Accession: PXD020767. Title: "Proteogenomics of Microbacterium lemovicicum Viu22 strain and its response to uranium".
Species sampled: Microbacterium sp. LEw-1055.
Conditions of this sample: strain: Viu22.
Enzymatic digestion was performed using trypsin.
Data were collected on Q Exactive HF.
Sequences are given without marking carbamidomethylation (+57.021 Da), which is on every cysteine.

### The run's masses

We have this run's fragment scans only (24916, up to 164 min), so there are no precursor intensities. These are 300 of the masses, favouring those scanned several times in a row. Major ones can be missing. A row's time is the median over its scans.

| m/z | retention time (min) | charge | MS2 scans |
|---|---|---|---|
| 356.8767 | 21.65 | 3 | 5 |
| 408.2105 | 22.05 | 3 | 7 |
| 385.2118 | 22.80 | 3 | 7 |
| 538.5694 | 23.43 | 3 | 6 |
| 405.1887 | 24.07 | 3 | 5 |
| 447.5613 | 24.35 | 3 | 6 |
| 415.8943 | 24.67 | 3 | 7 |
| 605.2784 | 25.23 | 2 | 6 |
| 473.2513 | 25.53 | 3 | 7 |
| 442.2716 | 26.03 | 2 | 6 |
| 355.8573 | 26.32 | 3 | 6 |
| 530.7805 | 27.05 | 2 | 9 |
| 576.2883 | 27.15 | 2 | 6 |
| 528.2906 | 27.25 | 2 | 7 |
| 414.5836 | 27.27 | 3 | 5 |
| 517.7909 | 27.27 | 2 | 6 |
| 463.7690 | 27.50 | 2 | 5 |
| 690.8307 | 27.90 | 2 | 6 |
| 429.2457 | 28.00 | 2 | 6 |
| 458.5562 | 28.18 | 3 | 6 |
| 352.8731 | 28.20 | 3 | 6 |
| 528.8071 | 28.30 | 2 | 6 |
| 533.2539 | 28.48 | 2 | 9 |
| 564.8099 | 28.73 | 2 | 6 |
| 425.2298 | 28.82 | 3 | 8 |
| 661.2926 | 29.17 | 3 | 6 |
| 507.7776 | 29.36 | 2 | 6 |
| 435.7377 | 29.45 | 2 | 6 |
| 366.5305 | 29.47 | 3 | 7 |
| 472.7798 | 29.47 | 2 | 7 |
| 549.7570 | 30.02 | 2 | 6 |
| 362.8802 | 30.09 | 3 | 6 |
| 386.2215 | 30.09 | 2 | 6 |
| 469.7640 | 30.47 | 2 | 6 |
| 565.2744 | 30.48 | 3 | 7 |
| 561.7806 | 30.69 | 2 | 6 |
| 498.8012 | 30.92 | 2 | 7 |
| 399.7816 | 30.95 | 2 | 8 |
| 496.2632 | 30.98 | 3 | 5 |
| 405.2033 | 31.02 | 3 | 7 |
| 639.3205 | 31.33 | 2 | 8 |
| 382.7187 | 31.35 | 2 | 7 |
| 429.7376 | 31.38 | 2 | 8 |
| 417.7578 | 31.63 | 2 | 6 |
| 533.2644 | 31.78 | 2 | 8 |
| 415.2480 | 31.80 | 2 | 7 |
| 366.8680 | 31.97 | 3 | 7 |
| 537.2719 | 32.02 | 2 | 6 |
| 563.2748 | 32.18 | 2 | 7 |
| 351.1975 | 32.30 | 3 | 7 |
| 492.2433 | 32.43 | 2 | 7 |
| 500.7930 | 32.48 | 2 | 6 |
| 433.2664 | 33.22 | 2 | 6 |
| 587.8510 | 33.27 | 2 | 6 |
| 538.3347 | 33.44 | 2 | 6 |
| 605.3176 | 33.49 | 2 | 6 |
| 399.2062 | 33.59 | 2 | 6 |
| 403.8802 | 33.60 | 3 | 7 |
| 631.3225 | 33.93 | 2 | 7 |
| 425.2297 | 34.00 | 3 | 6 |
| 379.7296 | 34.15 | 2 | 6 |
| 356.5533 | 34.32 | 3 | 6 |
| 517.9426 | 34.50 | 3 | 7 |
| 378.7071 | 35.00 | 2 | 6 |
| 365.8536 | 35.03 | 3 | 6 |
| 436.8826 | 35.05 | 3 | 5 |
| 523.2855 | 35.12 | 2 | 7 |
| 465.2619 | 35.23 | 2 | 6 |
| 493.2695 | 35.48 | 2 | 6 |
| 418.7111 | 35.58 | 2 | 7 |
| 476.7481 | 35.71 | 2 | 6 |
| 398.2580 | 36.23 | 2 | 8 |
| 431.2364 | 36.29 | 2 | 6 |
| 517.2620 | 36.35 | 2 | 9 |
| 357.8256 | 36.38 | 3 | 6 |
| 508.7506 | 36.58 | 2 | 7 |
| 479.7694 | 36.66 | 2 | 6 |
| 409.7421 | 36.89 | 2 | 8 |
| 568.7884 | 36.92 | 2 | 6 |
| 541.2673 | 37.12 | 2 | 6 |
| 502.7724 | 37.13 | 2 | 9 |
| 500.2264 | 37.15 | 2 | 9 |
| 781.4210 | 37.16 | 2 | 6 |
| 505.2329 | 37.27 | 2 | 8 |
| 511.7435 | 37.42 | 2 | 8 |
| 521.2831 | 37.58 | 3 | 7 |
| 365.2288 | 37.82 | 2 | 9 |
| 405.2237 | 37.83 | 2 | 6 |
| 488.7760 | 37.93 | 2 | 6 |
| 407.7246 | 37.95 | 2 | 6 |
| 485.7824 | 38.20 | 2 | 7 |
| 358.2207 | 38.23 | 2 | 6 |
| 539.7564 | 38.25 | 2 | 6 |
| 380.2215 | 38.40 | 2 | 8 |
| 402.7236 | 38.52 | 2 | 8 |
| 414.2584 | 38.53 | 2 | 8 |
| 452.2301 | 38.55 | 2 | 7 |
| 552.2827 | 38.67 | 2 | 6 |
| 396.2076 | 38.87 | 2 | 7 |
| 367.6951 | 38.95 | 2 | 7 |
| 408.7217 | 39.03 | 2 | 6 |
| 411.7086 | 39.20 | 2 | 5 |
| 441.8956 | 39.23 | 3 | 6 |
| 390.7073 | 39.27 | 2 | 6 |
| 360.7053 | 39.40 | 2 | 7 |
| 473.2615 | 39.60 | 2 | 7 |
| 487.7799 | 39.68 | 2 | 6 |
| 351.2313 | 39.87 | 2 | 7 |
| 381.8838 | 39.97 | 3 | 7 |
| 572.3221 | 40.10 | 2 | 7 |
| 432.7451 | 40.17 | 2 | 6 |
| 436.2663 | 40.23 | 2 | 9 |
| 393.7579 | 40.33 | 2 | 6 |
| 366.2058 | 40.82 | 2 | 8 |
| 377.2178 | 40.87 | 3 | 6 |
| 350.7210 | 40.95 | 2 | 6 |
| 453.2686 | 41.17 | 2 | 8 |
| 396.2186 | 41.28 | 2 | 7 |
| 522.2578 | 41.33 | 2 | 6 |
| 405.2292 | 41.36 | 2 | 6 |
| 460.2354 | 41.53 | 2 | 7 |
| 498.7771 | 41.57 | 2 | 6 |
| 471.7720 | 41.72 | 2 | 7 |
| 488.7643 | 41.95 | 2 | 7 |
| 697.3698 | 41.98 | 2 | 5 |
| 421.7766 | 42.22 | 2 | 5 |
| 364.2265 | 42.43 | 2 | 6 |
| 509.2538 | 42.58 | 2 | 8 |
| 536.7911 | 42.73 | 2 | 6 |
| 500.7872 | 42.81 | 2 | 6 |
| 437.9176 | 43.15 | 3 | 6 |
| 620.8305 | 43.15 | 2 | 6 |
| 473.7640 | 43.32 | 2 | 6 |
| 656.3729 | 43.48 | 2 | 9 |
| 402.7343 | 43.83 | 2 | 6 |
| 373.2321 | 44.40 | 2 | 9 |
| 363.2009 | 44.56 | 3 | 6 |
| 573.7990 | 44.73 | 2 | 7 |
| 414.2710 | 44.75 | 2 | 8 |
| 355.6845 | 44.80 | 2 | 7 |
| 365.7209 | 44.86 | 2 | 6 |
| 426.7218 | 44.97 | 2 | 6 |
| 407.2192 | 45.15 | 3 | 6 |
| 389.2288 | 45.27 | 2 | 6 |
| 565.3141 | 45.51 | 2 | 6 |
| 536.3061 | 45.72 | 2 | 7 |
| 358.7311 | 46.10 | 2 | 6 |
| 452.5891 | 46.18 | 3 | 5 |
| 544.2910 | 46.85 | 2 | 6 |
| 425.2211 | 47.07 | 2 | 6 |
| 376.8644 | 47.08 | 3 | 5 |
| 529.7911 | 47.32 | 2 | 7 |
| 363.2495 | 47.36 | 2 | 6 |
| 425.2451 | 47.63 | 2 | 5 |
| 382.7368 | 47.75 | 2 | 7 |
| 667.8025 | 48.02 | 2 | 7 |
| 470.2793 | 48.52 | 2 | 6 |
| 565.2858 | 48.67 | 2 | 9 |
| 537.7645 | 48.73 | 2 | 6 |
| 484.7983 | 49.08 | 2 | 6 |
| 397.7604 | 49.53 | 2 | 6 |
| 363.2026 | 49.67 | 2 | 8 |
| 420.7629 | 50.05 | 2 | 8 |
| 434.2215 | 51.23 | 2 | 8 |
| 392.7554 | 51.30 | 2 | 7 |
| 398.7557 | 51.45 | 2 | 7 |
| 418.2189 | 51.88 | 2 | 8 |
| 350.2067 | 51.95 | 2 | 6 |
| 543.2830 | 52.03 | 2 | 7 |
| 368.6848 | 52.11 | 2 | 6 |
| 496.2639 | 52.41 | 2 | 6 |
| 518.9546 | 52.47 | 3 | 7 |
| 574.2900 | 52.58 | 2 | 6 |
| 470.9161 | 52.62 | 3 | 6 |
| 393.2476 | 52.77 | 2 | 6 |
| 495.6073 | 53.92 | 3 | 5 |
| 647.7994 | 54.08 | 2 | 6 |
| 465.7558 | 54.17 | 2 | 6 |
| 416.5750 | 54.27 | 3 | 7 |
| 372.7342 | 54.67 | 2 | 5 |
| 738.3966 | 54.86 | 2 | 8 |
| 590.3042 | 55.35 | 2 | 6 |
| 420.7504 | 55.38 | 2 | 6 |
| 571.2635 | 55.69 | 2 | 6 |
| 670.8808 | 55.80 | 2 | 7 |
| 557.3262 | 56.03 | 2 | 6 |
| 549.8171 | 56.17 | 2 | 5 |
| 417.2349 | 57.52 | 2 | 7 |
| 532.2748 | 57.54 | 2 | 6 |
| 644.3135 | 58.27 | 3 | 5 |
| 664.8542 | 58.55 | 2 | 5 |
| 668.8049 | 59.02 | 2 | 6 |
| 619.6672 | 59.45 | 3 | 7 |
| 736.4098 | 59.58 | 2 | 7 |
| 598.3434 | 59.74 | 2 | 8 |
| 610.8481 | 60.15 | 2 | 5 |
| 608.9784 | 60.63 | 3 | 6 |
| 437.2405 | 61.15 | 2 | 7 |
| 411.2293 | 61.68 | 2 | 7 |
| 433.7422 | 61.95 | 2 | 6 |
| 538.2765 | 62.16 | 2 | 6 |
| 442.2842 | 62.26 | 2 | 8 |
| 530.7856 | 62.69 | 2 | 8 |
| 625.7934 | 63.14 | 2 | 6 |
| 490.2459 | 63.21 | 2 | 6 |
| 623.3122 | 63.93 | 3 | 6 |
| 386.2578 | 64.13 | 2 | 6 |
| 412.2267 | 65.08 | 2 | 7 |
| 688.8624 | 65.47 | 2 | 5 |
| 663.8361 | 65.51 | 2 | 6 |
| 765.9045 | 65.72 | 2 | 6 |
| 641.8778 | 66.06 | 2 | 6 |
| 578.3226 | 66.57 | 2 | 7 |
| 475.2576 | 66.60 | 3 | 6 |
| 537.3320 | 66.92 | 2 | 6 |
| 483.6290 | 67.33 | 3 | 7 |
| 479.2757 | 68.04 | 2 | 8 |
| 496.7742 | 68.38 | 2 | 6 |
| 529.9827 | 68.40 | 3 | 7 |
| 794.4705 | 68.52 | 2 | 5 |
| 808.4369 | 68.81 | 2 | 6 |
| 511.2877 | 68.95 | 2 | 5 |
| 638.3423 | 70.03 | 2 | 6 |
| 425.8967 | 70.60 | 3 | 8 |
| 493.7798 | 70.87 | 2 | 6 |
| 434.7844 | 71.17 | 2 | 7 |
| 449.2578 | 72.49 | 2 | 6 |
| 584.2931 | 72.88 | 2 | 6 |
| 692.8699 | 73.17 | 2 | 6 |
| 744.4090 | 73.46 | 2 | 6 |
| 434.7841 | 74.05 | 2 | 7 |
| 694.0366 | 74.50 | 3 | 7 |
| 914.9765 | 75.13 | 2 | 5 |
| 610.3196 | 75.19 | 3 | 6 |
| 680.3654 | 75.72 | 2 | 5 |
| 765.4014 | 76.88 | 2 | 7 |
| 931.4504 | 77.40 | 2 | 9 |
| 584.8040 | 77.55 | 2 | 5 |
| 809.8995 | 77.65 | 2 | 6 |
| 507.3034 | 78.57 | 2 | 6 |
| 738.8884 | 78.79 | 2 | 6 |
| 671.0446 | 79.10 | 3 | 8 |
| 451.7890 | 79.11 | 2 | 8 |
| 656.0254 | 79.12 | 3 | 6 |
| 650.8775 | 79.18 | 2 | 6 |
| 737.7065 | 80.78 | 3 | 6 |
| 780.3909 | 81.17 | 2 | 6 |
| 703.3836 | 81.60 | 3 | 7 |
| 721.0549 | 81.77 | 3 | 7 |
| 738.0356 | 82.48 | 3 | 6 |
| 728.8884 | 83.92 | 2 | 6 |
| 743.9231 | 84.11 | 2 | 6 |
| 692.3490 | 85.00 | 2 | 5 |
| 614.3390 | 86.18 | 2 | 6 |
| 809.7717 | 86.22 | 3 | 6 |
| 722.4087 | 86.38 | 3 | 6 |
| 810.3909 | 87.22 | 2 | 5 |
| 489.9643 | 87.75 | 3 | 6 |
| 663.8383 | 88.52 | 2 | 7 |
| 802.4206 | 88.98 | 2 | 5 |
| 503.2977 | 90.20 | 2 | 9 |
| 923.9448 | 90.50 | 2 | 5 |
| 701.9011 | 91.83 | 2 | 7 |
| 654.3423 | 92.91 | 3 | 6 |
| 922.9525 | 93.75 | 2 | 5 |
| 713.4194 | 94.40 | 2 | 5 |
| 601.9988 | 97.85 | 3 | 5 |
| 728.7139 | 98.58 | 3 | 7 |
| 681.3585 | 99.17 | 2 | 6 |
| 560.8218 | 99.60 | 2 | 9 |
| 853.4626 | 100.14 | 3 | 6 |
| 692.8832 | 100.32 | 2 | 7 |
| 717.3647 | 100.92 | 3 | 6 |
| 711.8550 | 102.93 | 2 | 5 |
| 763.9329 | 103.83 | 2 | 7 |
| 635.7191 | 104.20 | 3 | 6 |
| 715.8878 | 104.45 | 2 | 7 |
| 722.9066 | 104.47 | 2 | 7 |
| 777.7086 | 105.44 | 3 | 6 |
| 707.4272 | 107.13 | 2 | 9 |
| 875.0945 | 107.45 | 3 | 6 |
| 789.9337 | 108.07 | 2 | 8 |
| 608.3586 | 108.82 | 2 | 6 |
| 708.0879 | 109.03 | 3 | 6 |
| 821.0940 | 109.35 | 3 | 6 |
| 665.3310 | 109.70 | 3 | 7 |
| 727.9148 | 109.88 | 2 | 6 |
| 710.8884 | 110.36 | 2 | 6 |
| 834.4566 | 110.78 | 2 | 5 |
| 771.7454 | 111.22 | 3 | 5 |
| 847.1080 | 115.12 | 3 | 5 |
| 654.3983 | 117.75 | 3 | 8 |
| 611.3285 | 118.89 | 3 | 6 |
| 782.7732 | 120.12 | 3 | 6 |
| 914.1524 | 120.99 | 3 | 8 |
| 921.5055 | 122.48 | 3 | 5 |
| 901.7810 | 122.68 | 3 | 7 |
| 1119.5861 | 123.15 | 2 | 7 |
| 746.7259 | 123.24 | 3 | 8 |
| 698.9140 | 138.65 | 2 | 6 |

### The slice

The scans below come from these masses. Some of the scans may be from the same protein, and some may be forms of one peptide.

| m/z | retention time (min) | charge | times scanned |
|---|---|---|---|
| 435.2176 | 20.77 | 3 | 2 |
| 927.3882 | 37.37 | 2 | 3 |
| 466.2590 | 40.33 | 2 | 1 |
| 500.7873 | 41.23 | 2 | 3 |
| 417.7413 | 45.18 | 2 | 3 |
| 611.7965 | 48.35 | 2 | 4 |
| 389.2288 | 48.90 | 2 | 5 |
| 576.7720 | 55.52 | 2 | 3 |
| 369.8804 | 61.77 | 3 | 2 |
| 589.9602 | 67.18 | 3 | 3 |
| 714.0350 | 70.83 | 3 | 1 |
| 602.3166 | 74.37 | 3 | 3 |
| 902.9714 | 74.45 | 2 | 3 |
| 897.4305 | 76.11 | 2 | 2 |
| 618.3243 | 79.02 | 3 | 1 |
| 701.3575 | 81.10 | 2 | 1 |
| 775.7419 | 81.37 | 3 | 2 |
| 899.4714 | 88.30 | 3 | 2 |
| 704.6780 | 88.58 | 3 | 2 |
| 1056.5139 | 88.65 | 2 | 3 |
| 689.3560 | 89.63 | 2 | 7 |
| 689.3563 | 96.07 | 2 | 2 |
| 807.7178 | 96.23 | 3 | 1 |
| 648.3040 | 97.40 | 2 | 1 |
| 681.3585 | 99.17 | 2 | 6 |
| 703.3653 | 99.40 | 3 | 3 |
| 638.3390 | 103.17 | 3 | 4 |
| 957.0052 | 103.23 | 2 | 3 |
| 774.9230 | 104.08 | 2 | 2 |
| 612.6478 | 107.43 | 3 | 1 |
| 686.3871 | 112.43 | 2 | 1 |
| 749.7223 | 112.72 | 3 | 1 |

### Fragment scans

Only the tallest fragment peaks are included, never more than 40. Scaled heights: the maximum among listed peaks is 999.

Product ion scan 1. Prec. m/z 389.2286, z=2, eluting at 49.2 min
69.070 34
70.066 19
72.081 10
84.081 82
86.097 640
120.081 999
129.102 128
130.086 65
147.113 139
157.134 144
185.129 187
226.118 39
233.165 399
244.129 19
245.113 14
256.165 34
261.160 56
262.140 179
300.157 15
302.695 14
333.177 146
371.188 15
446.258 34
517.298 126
Identified fragments: K-NH3 immonium = 84.081, L/I immonium = 86.097, F immonium = 120.081, y1-H2O = 129.102, y1-NH3 = 130.086, y1 = 147.113, int IA-CO = 157.134, int IA = 185.129, a2 = 233.165, y2-H2O = 244.129, y2-NH3 = 245.113, int ALA = 256.165, b2 = 261.160, y2 = 262.140, int LAD = 300.157, y3 = 333.177, y4 = 446.258, y5 = 517.298
Proposed peptide: FIALADK
Posterior probability: 99%
Protein: Elongation factor Ts (tsf, A0A4Y3QPW3, Microbacterium testaceum)

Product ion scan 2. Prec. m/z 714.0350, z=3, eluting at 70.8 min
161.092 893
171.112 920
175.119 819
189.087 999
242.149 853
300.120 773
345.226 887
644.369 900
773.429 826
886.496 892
Identified fragments: a2 = 161.092, int GL = 171.112, y1 = 175.119, b2 = 189.087, int LQ = 242.149, b3-H2O = 300.120, y3 = 345.226, y6 = 644.369, y7 = 773.429, y8 = 886.496
Proposed peptide: TSEYSAHHLQVLEGLEAVR via the M+1 peak
Posterior probability: 90%
Protein: DNA topoisomerase (ATP-hydrolyzing) (DC432_12985, A0A2T7W4A9, Microbacterium testaceum)

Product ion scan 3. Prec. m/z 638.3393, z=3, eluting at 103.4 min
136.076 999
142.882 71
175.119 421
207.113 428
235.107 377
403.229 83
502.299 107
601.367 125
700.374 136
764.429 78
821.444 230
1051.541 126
Identified fragments: Y immonium = 136.076, y1 = 175.119, a2 = 207.113, b2 = 235.107, y3 = 403.229, y4 = 502.299, y5 = 601.367, y6 = 764.429, y7 = 821.444, y9 = 1051.541
Proposed peptide: AYITSAALAETGYVVLDR
Posterior probability: 90%

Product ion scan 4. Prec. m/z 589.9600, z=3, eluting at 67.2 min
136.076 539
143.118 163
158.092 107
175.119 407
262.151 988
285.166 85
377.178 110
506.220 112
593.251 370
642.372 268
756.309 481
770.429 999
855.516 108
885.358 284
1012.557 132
Identified fragments: Y immonium = 136.076, y1-NH3 = 158.092, y1 = 175.119, y2 = 262.151, b2 = 285.166, y3 = 377.178, y4 = 506.220, y5 = 593.251, b5 = 642.372, y6 = 756.309, b7 = 770.429, y7 = 885.358, b9 = 1012.557
Proposed peptide: RQPLFAGIEYSEDSR
Posterior probability: 99%

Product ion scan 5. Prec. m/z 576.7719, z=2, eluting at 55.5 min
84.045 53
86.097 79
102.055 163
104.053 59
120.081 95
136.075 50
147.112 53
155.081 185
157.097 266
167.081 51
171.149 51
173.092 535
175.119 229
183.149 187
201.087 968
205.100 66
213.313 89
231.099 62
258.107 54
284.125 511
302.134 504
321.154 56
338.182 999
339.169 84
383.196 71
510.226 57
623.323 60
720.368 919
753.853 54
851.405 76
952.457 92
Identified fragments: E-H2O immonium = 84.045, L/I immonium = 86.097, E immonium = 102.055, M immonium = 104.053, Y immonium = 136.075, a2 = 173.092, y1 = 175.119, b2 = 201.087, int ET = 231.099, b3-H2O = 284.125, b3 = 302.134, y2-NH3 = 321.154, y2 = 338.182, y4 = 510.226, y5 = 623.323, y6 = 720.368, y7 = 851.405, y8 = 952.457
Proposed peptide: AETMPLGDYR
Posterior probability: 99%

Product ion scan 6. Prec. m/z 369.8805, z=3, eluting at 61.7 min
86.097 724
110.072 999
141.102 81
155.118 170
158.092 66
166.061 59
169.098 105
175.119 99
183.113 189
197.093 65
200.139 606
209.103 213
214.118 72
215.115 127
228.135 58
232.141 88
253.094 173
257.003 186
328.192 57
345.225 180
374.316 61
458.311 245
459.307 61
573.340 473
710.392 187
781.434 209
Identified fragments: L/I immonium = 86.097, H immonium = 110.072, y1-NH3 = 158.092, y1 = 175.119, b2-NH3 = 197.093, int NI-CO = 200.139, int AH = 209.103, b2 = 214.118, y2-NH3 = 215.115, int NI = 228.135, y2 = 232.141, int HD = 253.094, y3 = 345.225, y4 = 458.311, y5 = 573.340, y6 = 710.392, y7 = 781.434
Proposed peptide: VNIAHDLLGR
Posterior probability: 99%

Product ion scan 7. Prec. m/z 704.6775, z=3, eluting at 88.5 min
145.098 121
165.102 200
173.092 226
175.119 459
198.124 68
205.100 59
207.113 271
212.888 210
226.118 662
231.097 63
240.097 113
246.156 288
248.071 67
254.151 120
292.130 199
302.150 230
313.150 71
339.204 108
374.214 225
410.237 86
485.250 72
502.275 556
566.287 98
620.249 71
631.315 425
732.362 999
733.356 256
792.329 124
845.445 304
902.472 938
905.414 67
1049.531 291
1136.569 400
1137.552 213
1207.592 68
Identified fragments: a2 = 145.098, b2 = 173.092, y1 = 175.119, int PQ-CO = 198.124, int PQ = 226.118, int TE = 231.097, y2 = 246.156, int CS = 248.071, int SFG = 292.130, b3-H2O = 302.150, int SPQ = 313.150, int PQI = 339.204, y3 = 374.214, int PQIA = 410.237, y4-NH3 = 485.250, y4 = 502.275, y5 = 631.315, y6 = 732.362, b7 = 792.329, y7 = 845.445, y8 = 902.472, b8 = 905.414, y9 = 1049.531, y10 = 1136.569, y11 = 1207.592
Proposed peptide: ATFCSPQIASFGLTEQQAR
Posterior probability: 99%

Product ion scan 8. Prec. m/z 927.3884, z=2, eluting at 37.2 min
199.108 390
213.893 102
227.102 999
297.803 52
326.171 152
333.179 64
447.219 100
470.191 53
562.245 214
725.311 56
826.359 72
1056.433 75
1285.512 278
Identified fragments: int PEV = 326.171, y3 = 333.179, y4 = 447.219, b5 = 470.191, y5 = 562.245, y6 = 725.311, y7 = 826.359, y9 = 1056.433, y11 = 1285.512
Proposed peptide: GGEPEVNDTETYDNGEK
Posterior probability: 99%

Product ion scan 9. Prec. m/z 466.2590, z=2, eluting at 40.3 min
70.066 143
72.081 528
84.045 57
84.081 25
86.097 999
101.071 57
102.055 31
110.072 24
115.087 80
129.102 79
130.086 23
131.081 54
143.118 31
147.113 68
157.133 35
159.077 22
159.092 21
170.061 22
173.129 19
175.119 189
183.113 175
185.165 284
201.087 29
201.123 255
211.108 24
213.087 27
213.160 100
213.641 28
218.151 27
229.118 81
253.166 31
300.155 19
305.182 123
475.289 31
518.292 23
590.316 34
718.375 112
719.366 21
Identified fragments: V immonium = 72.081, E-H2O immonium = 84.045, K-NH3 immonium = 84.081, L/I immonium = 86.097, a1 = 102.055, y1-H2O = 129.102, y1-NH3 = 130.086, int SA-CO = 131.081, y1 = 147.113, int SA = 159.077, int VL-CO = 185.165, a2 = 201.123, b2-H2O = 211.108, int VL = 213.160, y2 = 218.151, b2 = 229.118, int LDA = 300.155, y3 = 305.182, y5 = 475.289, y6 = 590.316
Proposed peptide: EVLDAVSAK
Posterior probability: 99%

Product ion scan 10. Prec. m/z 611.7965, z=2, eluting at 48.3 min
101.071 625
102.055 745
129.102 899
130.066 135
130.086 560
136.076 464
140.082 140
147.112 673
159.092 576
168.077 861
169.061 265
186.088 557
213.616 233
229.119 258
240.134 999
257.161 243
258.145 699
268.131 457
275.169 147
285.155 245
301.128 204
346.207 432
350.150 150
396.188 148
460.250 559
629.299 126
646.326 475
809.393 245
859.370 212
Identified fragments: a1 = 101.071, E immonium = 102.055, y1-H2O = 129.102, y1-NH3 = 130.086, Y immonium = 136.076, y1 = 147.112, W immonium = 159.092, b2-H2O = 168.077, b2-NH3 = 169.061, b2 = 186.088, int VE = 229.119, a3 = 257.161, y2-NH3 = 258.145, b3-NH3 = 268.131, y2 = 275.169, b3 = 285.155, int WN = 301.128, y3 = 346.207, int YW = 350.150, b4-H2O = 396.188, y4 = 460.250, y5-NH3 = 629.299, y5 = 646.326, y6 = 809.393, b7-H2O = 859.370
Proposed peptide: QGVEYWNAQK
Posterior probability: 99%

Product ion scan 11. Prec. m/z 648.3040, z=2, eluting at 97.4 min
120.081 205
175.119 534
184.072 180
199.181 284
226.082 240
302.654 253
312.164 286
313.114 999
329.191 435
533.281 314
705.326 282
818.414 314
Identified fragments: F immonium = 120.081, y1 = 175.119, b2-H2O = 226.082, y3-NH3 = 312.164, b3-H2O = 313.114, y3 = 329.191, y5 = 533.281, y7 = 705.326, y8 = 818.414
Proposed peptide: (+42.01)-SNSFLGDGFPGR
Posterior probability: 90%

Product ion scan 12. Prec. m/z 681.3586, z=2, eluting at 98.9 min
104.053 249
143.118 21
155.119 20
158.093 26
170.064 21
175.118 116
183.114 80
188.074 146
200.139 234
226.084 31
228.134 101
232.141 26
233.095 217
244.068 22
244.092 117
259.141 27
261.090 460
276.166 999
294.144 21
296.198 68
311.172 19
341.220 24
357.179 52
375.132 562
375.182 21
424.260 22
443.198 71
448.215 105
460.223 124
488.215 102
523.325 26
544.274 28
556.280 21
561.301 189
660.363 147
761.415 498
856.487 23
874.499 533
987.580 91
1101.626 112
Identified fragments: M immonium = 104.053, y1-NH3 = 158.093, y1 = 175.118, int NI-CO = 200.139, int EN-H2O = 226.084, int NI = 228.134, a2 = 233.095, int EN = 244.092, y2-NH3 = 259.141, b2 = 261.090, y2 = 276.166, int NIL = 341.220, int ENI = 357.179, b3 = 375.132, y4 = 448.215, a4 = 460.223, b4 = 488.215, y5-NH3 = 544.274, y5 = 561.301, y6 = 660.363, y7 = 761.415, y8-H2O = 856.487, y8 = 874.499, y9 = 987.580, y10 = 1101.626
Proposed peptide: MENILTVIGDTR
Posterior probability: 99%

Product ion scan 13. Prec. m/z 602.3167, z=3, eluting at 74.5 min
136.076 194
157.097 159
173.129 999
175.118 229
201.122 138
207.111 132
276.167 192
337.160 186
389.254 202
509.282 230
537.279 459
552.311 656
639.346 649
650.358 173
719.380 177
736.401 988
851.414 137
Identified fragments: Y immonium = 136.076, a2 = 173.129, y1 = 175.118, b2 = 201.122, y2 = 276.167, int AQH = 337.160, y3 = 389.254, a5 = 509.282, b5 = 537.279, y4 = 552.311, y5 = 639.346, b6 = 650.358, b7-H2O = 719.380, y6 = 736.401
Proposed peptide: SIAQHISFANPSYLTR
Posterior probability: 50%
Next best: SLAQHISFANPSYLTR - 50%
These differ only by I and L, which have the same mass.
Protein: Elongation factor Ts (tsf, A0A4Y3QPW3, Microbacterium testaceum)

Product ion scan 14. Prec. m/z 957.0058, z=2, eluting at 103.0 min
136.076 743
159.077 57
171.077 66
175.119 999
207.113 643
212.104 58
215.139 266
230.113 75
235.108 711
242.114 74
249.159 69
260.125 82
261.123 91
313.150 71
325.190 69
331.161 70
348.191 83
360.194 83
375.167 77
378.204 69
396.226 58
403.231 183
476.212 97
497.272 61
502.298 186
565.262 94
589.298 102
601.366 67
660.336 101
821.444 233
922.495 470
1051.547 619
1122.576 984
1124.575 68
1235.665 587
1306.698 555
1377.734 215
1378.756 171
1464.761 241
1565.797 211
The same neutral mass as scan 3, in a different charge state and at about the same time. The peaks in common include scan 3's b2, y1, y3, y4, y5, y7 and y9.
Identified fragments: Y immonium = 136.076, int SA = 159.077, y1 = 175.119, a2 = 207.113, int SAA-H2O = 212.104, int IT = 215.139, int SAA = 230.113, b2 = 235.108, int TSA-H2O = 242.114, int TSA = 260.125, int TSAA = 331.161, b3 = 348.191, int YIT-H2O = 360.194, int YIT = 378.204, y3 = 403.231, y4 = 502.298, b6-H2O = 589.298, y5 = 601.366, b7-H2O = 660.336, y7 = 821.444, y8 = 922.495, y9 = 1051.547, y10 = 1122.576, y11 = 1235.665, y12 = 1306.698, y13 = 1377.734, y14 = 1464.761, y15 = 1565.797
Proposed peptide: AYITSAALAETGYVVLDR
Posterior probability: 99%

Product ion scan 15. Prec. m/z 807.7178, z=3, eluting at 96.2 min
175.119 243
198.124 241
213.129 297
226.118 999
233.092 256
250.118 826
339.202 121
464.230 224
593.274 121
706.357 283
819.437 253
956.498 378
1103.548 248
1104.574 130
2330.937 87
Identified fragments: y1 = 175.119, int PQ-CO = 198.124, int PQ = 226.118, a2 = 250.118, int PQL = 339.202, y4 = 464.230, y5 = 593.274, y6 = 706.357, y7 = 819.437, y8 = 956.498
Proposed peptide: NYPQLSFDDTHFHLIEAMSR
Posterior probability: 90%

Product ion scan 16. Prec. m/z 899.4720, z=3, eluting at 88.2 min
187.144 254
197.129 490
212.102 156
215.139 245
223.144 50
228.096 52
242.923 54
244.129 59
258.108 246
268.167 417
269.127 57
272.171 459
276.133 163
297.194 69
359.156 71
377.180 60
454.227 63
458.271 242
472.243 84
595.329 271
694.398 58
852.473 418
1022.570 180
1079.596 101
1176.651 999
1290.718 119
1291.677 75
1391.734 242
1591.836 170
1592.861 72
Identified fragments: a2 = 187.144, b2-H2O = 197.129, int NP = 212.102, b2 = 215.139, int TAA = 244.129, int AAD = 258.108, b3-H2O = 268.167, y2 = 272.171, int FQ = 276.133, int TAAD = 359.156, b5-H2O = 454.227, y4 = 458.271, b5 = 472.243, y5 = 595.329, y6 = 694.398, y8 = 852.473, y10 = 1022.570, y11 = 1079.596, y12 = 1176.651, y14 = 1391.734, y16 = 1591.836
Proposed peptide: LTAADFQGTTVSLTNPGGIGTVHSVPR
Posterior probability: 50%
Next best: LTAADFQGTSISLTNPGGIGTVHSVPR - 40%
Another sequence also explains some of the peaks.

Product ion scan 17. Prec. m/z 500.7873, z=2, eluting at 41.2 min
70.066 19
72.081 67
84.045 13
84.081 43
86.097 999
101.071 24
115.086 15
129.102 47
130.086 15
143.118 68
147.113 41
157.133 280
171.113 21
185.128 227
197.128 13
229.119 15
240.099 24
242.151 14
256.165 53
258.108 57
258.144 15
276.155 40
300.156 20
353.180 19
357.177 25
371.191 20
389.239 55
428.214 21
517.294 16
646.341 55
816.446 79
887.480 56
Identified fragments: V immonium = 72.081, E-H2O immonium = 84.045, K-NH3 immonium = 84.081, L/I immonium = 86.097, Q immonium = 101.071, y1-H2O = 129.102, y1-NH3 = 130.086, int AV-CO = 143.118, y1 = 147.113, a2 = 157.133, int AV = 171.113, b2 = 185.128, int VE = 229.119, int EQ-H2O = 240.099, int QI = 242.151, b3 = 256.165, int EQ = 258.108, y2-H2O = 258.144, y2 = 276.155, int AVE = 300.156, int EQI-H2O = 353.180, int VEQ = 357.177, int EQI = 371.191, y3 = 389.239, int AVEQ = 428.214, y4 = 517.294, y5 = 646.341, y7 = 816.446, y8 = 887.480
Proposed peptide: IAAVEQIEK
Posterior probability: 99%

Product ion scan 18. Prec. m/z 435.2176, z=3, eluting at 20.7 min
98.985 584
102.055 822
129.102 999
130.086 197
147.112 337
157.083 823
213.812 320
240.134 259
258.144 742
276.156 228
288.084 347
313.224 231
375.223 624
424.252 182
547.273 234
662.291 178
Identified fragments: E immonium = 102.055, y1-H2O = 129.102, y1-NH3 = 130.086, y1 = 147.112, y2-H2O = 258.144, y2 = 276.156, int DGD = 288.084, b3 = 313.224, y3 = 375.223, b4-H2O = 424.252, y5 = 547.273, y6 = 662.291
Proposed peptide: KALEEADGDVEK
Posterior probability: 99%
Protein: Elongation factor Ts (tsf, A0A4Y3QPW3, Microbacterium testaceum)

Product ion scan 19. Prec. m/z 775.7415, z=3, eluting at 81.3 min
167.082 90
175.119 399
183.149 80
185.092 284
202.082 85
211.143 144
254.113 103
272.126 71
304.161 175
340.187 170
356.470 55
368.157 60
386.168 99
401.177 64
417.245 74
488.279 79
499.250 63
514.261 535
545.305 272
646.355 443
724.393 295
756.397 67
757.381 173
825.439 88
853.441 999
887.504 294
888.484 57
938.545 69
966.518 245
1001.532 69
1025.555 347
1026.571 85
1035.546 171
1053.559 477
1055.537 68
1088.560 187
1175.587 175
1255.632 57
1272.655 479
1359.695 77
Identified fragments: int SP-H2O = 167.082, y1 = 175.119, int IP-CO = 183.149, int SP = 185.092, int SN = 202.082, int IP = 211.143, int SPS-H2O = 254.113, int SPS = 272.126, y2 = 304.161, int EIP = 340.187, int PSSN = 386.168, b3 = 401.177, y3 = 417.245, y4 = 488.279, int PSSNL = 499.250, b4 = 514.261, y5 = 545.305, y6 = 646.355, b6 = 724.393, y7-H2O = 756.397, y7-NH3 = 757.381, b7 = 853.441, y8 = 887.504, b8 = 966.518, y9 = 1001.532, a9 = 1025.555, b9-H2O = 1035.546, b9 = 1053.559, y10 = 1088.560, y11 = 1175.587, y12-NH3 = 1255.632, y12 = 1272.655, y13 = 1359.695
Proposed peptide: DREIPLELSPSSNLQTGAIER
Posterior probability: 99%

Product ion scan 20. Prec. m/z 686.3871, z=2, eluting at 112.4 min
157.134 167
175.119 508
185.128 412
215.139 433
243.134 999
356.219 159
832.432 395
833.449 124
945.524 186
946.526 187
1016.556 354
Identified fragments: int IA-CO = 157.134, y1 = 175.119, int IA = 185.128, a2 = 215.139, b2 = 243.134, b3 = 356.219, y7 = 832.432, y8 = 945.524, y8 iso1 = 946.526, y9 = 1016.556
Proposed peptide: LEIALMNLALDR
Posterior probability: 90%

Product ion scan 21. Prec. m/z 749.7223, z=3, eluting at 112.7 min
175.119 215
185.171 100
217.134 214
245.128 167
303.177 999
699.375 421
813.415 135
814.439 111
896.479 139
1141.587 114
Identified fragments: y1 = 175.119, int PF-CO = 217.134, int PF = 245.128, y2 = 303.177, y6 = 699.375, y7 = 813.415, b8 = 896.479
Proposed peptide: LPDDRISVPFFFNPALDQR
Posterior probability: 90%

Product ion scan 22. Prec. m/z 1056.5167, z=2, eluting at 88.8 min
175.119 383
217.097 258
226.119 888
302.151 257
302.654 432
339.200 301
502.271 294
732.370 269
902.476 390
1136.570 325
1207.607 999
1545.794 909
Same neutral mass as scan 7, at another charge and at about the same time. Recurring here: that scan's y1, y4, y6, y8, y10 and y11.
Identified fragments: y1 = 175.119, int PQ = 226.119, b3-H2O = 302.151, int PQI = 339.200, y4 = 502.271, y6 = 732.370, y8 = 902.476, y10 = 1136.570, y11 = 1207.607, y14 = 1545.794
Proposed peptide: ATFCSPQIASFGLTEQQAR
Posterior probability: 90%

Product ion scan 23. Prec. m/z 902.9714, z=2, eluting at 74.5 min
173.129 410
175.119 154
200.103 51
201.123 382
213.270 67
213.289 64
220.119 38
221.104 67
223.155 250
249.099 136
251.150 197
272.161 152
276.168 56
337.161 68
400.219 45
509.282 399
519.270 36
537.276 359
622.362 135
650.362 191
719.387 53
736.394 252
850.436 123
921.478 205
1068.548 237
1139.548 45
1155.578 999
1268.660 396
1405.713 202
Identified fragments: a2 = 173.129, y1 = 175.119, int AQ = 200.103, b2 = 201.123, int HI-CO = 223.155, int HI = 251.150, b3 = 272.161, y2 = 276.168, int AQH = 337.161, b4 = 400.219, a5 = 509.282, b5-H2O = 519.270, b5 = 537.276, a6 = 622.362, b6 = 650.362, b7-H2O = 719.387, y6 = 736.394, y7 = 850.436, y8 = 921.478, y9 = 1068.548, y10 = 1155.578, y11 = 1268.660, y12 = 1405.713
Proposed peptide: SIAQHISFANPSYLTR
Posterior probability: 50%
Next best: SLAQHISFANPSYLTR - 50%
These differ only by I and L, which have the same mass.
Protein: Elongation factor Ts (tsf, A0A4Y3QPW3, Microbacterium testaceum)

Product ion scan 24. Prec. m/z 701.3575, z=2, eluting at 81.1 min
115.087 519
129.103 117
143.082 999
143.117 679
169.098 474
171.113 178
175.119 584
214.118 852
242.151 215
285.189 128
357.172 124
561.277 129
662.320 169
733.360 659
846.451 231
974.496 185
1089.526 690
Identified fragments: a2 = 115.087, b2 = 143.082, int AV-CO = 143.117, int AV = 171.113, y1 = 175.119, b3 = 214.118, int QL = 242.151, y4 = 561.277, y5 = 662.320, y6 = 733.360, y7 = 846.451, y8 = 974.496, y9 = 1089.526
Proposed peptide: AAAVDQLATWAER
Posterior probability: 99%
Protein: Signal recognition particle receptor FtsY (ftsY, A0A147F701, Microbacterium testaceum)

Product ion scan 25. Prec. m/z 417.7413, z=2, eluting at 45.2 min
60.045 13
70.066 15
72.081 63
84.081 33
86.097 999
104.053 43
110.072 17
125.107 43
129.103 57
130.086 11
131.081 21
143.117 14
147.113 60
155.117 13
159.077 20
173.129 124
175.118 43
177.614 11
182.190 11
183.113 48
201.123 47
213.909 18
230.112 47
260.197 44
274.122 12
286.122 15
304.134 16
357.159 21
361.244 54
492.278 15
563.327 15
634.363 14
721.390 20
Identified fragments: S immonium = 60.045, K-NH3 immonium = 84.081, L/I immonium = 86.097, M immonium = 104.053, y1-H2O = 129.103, y1-NH3 = 130.086, int SA-CO = 131.081, y1 = 147.113, int SA = 159.077, a2 = 173.129, b2-H2O = 183.113, b2 = 201.123, int SAA = 230.112, y2 = 260.197, int AAM = 274.122, int AMT-H2O = 286.122, int AMT = 304.134, y3 = 361.244, y4 = 492.278, y5 = 563.327, y6 = 634.363, y7 = 721.390
Proposed peptide: LSAAMTLK
Posterior probability: 99%
Protein: Leucine dehydrogenase (ldh_1, A0A4Y3QLJ8, Microbacterium testaceum)

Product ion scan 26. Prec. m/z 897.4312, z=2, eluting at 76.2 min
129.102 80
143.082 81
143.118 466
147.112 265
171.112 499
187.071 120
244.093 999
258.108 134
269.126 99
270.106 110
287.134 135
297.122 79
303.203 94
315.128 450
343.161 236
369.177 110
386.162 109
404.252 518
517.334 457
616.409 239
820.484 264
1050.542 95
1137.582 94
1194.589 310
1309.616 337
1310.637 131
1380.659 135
Identified fragments: y1-H2O = 129.102, int AA = 143.082, a2 = 143.118, y1 = 147.112, b2 = 171.112, int DA = 187.071, int AGD = 244.093, int DAA = 258.108, y3 = 303.203, int AGDA = 315.128, b4 = 343.161, y4 = 404.252, y5 = 517.334, y6 = 616.409, y8 = 820.484, y10 = 1050.542, y11 = 1137.582, y12 = 1194.589, y13 = 1309.616, y14 = 1380.659
Proposed peptide: VAGDAADGSDDGFVLTGVK
Posterior probability: 99%

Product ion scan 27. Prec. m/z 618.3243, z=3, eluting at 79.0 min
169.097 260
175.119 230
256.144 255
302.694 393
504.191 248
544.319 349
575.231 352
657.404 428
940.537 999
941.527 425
Identified fragments: int AP = 169.097, y1 = 175.119, b5 = 504.191, y6 = 544.319, b6 = 575.231, y7 = 657.404, y9 = 940.537
Proposed peptide: HDGGHAPAAVPWLGALGAR
Posterior probability: 90%

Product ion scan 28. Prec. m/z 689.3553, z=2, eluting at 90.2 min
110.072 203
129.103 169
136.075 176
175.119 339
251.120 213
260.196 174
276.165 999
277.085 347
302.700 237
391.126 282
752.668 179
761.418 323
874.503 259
Compared with scan 12, this peptide measures about 15.99 Da heavier. The peaks in common include scan 12's y1, y2, y7 and y8. Moved by the same mass: that scan's b2 to 277.085, b3 to 391.126.
Identified fragments: y1 = 175.119, y2 = 276.165, b2 = 277.085, b3 = 391.126, y7 = 761.418, y8 = 874.503
Proposed peptide: M(+15.99)ENILTVIGDTR
Posterior probability: 99%

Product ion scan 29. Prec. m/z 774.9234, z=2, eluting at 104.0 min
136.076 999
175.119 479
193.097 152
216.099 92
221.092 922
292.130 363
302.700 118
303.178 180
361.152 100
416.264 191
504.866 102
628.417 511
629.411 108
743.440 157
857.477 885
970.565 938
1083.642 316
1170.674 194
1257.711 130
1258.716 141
Identified fragments: Y immonium = 136.076, y1 = 175.119, a2 = 193.097, int GAS = 216.099, b2 = 221.092, b3 = 292.130, y2 = 303.178, b4-H2O = 361.152, y3 = 416.264, y5 = 628.417, y6 = 743.440, y7 = 857.477, y8 = 970.565, y9 = 1083.642, y10 = 1170.674, y11 = 1257.711, y11 iso1 = 1258.716
Proposed peptide: YGASSLLNDVLLQR
Posterior probability: 99%

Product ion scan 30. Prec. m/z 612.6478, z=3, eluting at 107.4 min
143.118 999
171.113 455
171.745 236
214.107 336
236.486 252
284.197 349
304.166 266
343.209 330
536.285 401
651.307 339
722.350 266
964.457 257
Identified fragments: a2 = 143.118, b2 = 171.113, b3 = 284.197, int VGF = 304.166, y4 = 536.285, y5 = 651.307, y6 = 722.350, y8 = 964.457
Proposed peptide: GILVGFVADQNADDVFR
Posterior probability: 90%

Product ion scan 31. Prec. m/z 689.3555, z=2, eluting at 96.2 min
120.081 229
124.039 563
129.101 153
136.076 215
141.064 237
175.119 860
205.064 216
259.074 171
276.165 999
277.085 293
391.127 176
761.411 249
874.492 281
The same precursor as scan 28, but 6 min later. Recurring here: that scan's b2, b3, y1, y2, y7 and y8.
Identified fragments: y1 = 175.119, b2-H2O = 259.074, y2 = 276.165, b2 = 277.085, b3 = 391.127, y7 = 761.411, y8 = 874.492
Proposed peptide: M(+15.99)ENILTVIGDTR
Posterior probability: 99%

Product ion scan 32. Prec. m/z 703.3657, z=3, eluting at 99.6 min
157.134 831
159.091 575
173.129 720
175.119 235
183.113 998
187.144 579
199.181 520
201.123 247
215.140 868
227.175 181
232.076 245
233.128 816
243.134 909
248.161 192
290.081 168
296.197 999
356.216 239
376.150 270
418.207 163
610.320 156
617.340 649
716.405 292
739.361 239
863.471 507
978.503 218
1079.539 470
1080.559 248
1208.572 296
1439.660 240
Identified fragments: a2 = 173.129, y1 = 175.119, b2-H2O = 183.113, int TL-CO = 187.144, int LI-CO = 199.181, b2 = 201.123, int TL = 215.140, int LI = 227.175, int AC = 232.076, int IE = 243.134, int CE = 290.081, b3-H2O = 296.197, int LIE = 356.216, y3 = 418.207, y5 = 617.340, y6 = 716.405, y7 = 863.471, y8 = 978.503, y9 = 1079.539, y10 = 1208.572, y12 = 1439.660
Proposed peptide: VTLIELACETDFVAKNER
Posterior probability: 50%
Next best: VTLLELACETDFVAKNER - 35%
These differ only by I and L, which have the same mass.
Protein: Elongation factor Ts (tsf, A0A4Y3QPW3, Microbacterium testaceum)

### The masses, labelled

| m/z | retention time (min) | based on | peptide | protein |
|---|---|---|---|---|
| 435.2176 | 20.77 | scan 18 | KALEEADGDVEK | tsf |
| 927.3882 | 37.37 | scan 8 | GGEPEVNDTETYDNGEK | - |
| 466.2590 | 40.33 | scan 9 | EVLDAVSAK | - |
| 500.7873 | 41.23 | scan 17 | IAAVEQIEK | - |
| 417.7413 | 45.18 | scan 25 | LSAAMTLK | Leucine dehydrogenase (A0A4Y3QLJ8) |
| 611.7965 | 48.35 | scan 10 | QGVEYWNAQK | - |
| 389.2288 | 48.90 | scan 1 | FIALADK | tsf |
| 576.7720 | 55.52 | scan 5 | AETMPLGDYR | - |
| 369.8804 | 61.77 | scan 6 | VNIAHDLLGR | - |
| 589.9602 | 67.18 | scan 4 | RQPLFAGIEYSEDSR | - |
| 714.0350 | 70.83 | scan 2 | TSEYSAHHLQVLEGLEAVR via the M+1 peak | DNA topoisomerase (ATP-hydrolyzing) (A0A2T7W4A9) |
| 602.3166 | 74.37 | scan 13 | SIAQHISFANPSYLTR (I or L uncertain) | tsf |
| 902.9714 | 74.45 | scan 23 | SIAQHISFANPSYLTR (I or L uncertain) | tsf |
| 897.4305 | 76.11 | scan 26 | VAGDAADGSDDGFVLTGVK | - |
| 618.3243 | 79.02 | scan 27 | HDGGHAPAAVPWLGALGAR | - |
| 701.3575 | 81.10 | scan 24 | AAAVDQLATWAER | ftsY |
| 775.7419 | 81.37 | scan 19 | DREIPLELSPSSNLQTGAIER | - |
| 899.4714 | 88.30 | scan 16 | LTAADFQGTTVSLTNPGGIGTVHSVPR (only a guess) | - |
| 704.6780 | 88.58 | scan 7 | ATFCSPQIASFGLTEQQAR | - |
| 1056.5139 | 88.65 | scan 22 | ATFCSPQIASFGLTEQQAR | - |
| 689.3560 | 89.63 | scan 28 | M(+15.99)ENILTVIGDTR | - |
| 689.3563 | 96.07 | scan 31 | M(+15.99)ENILTVIGDTR | - |
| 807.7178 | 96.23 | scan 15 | NYPQLSFDDTHFHLIEAMSR | - |
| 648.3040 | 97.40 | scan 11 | (+42.01)-SNSFLGDGFPGR | - |
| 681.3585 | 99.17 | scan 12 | MENILTVIGDTR | - |
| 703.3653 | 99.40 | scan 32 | VTLIELACETDFVAKNER (I or L uncertain) | tsf |
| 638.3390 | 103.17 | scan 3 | AYITSAALAETGYVVLDR | - |
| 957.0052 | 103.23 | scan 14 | AYITSAALAETGYVVLDR | - |
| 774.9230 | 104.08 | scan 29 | YGASSLLNDVLLQR | - |
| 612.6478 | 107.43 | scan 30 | GILVGFVADQNADDVFR | - |
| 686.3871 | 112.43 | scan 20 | LEIALMNLALDR | - |
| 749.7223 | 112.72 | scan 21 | LPDDRISVPFFFNPALDQR | - |

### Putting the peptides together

- Scans 1, 13, 18, 23 and 32: 4 peptides of Elongation factor Ts (tsf, A0A4Y3QPW3, Microbacterium testaceum). These scans cover residues 25-36, 71-95 and 180-195 of its 275 residues.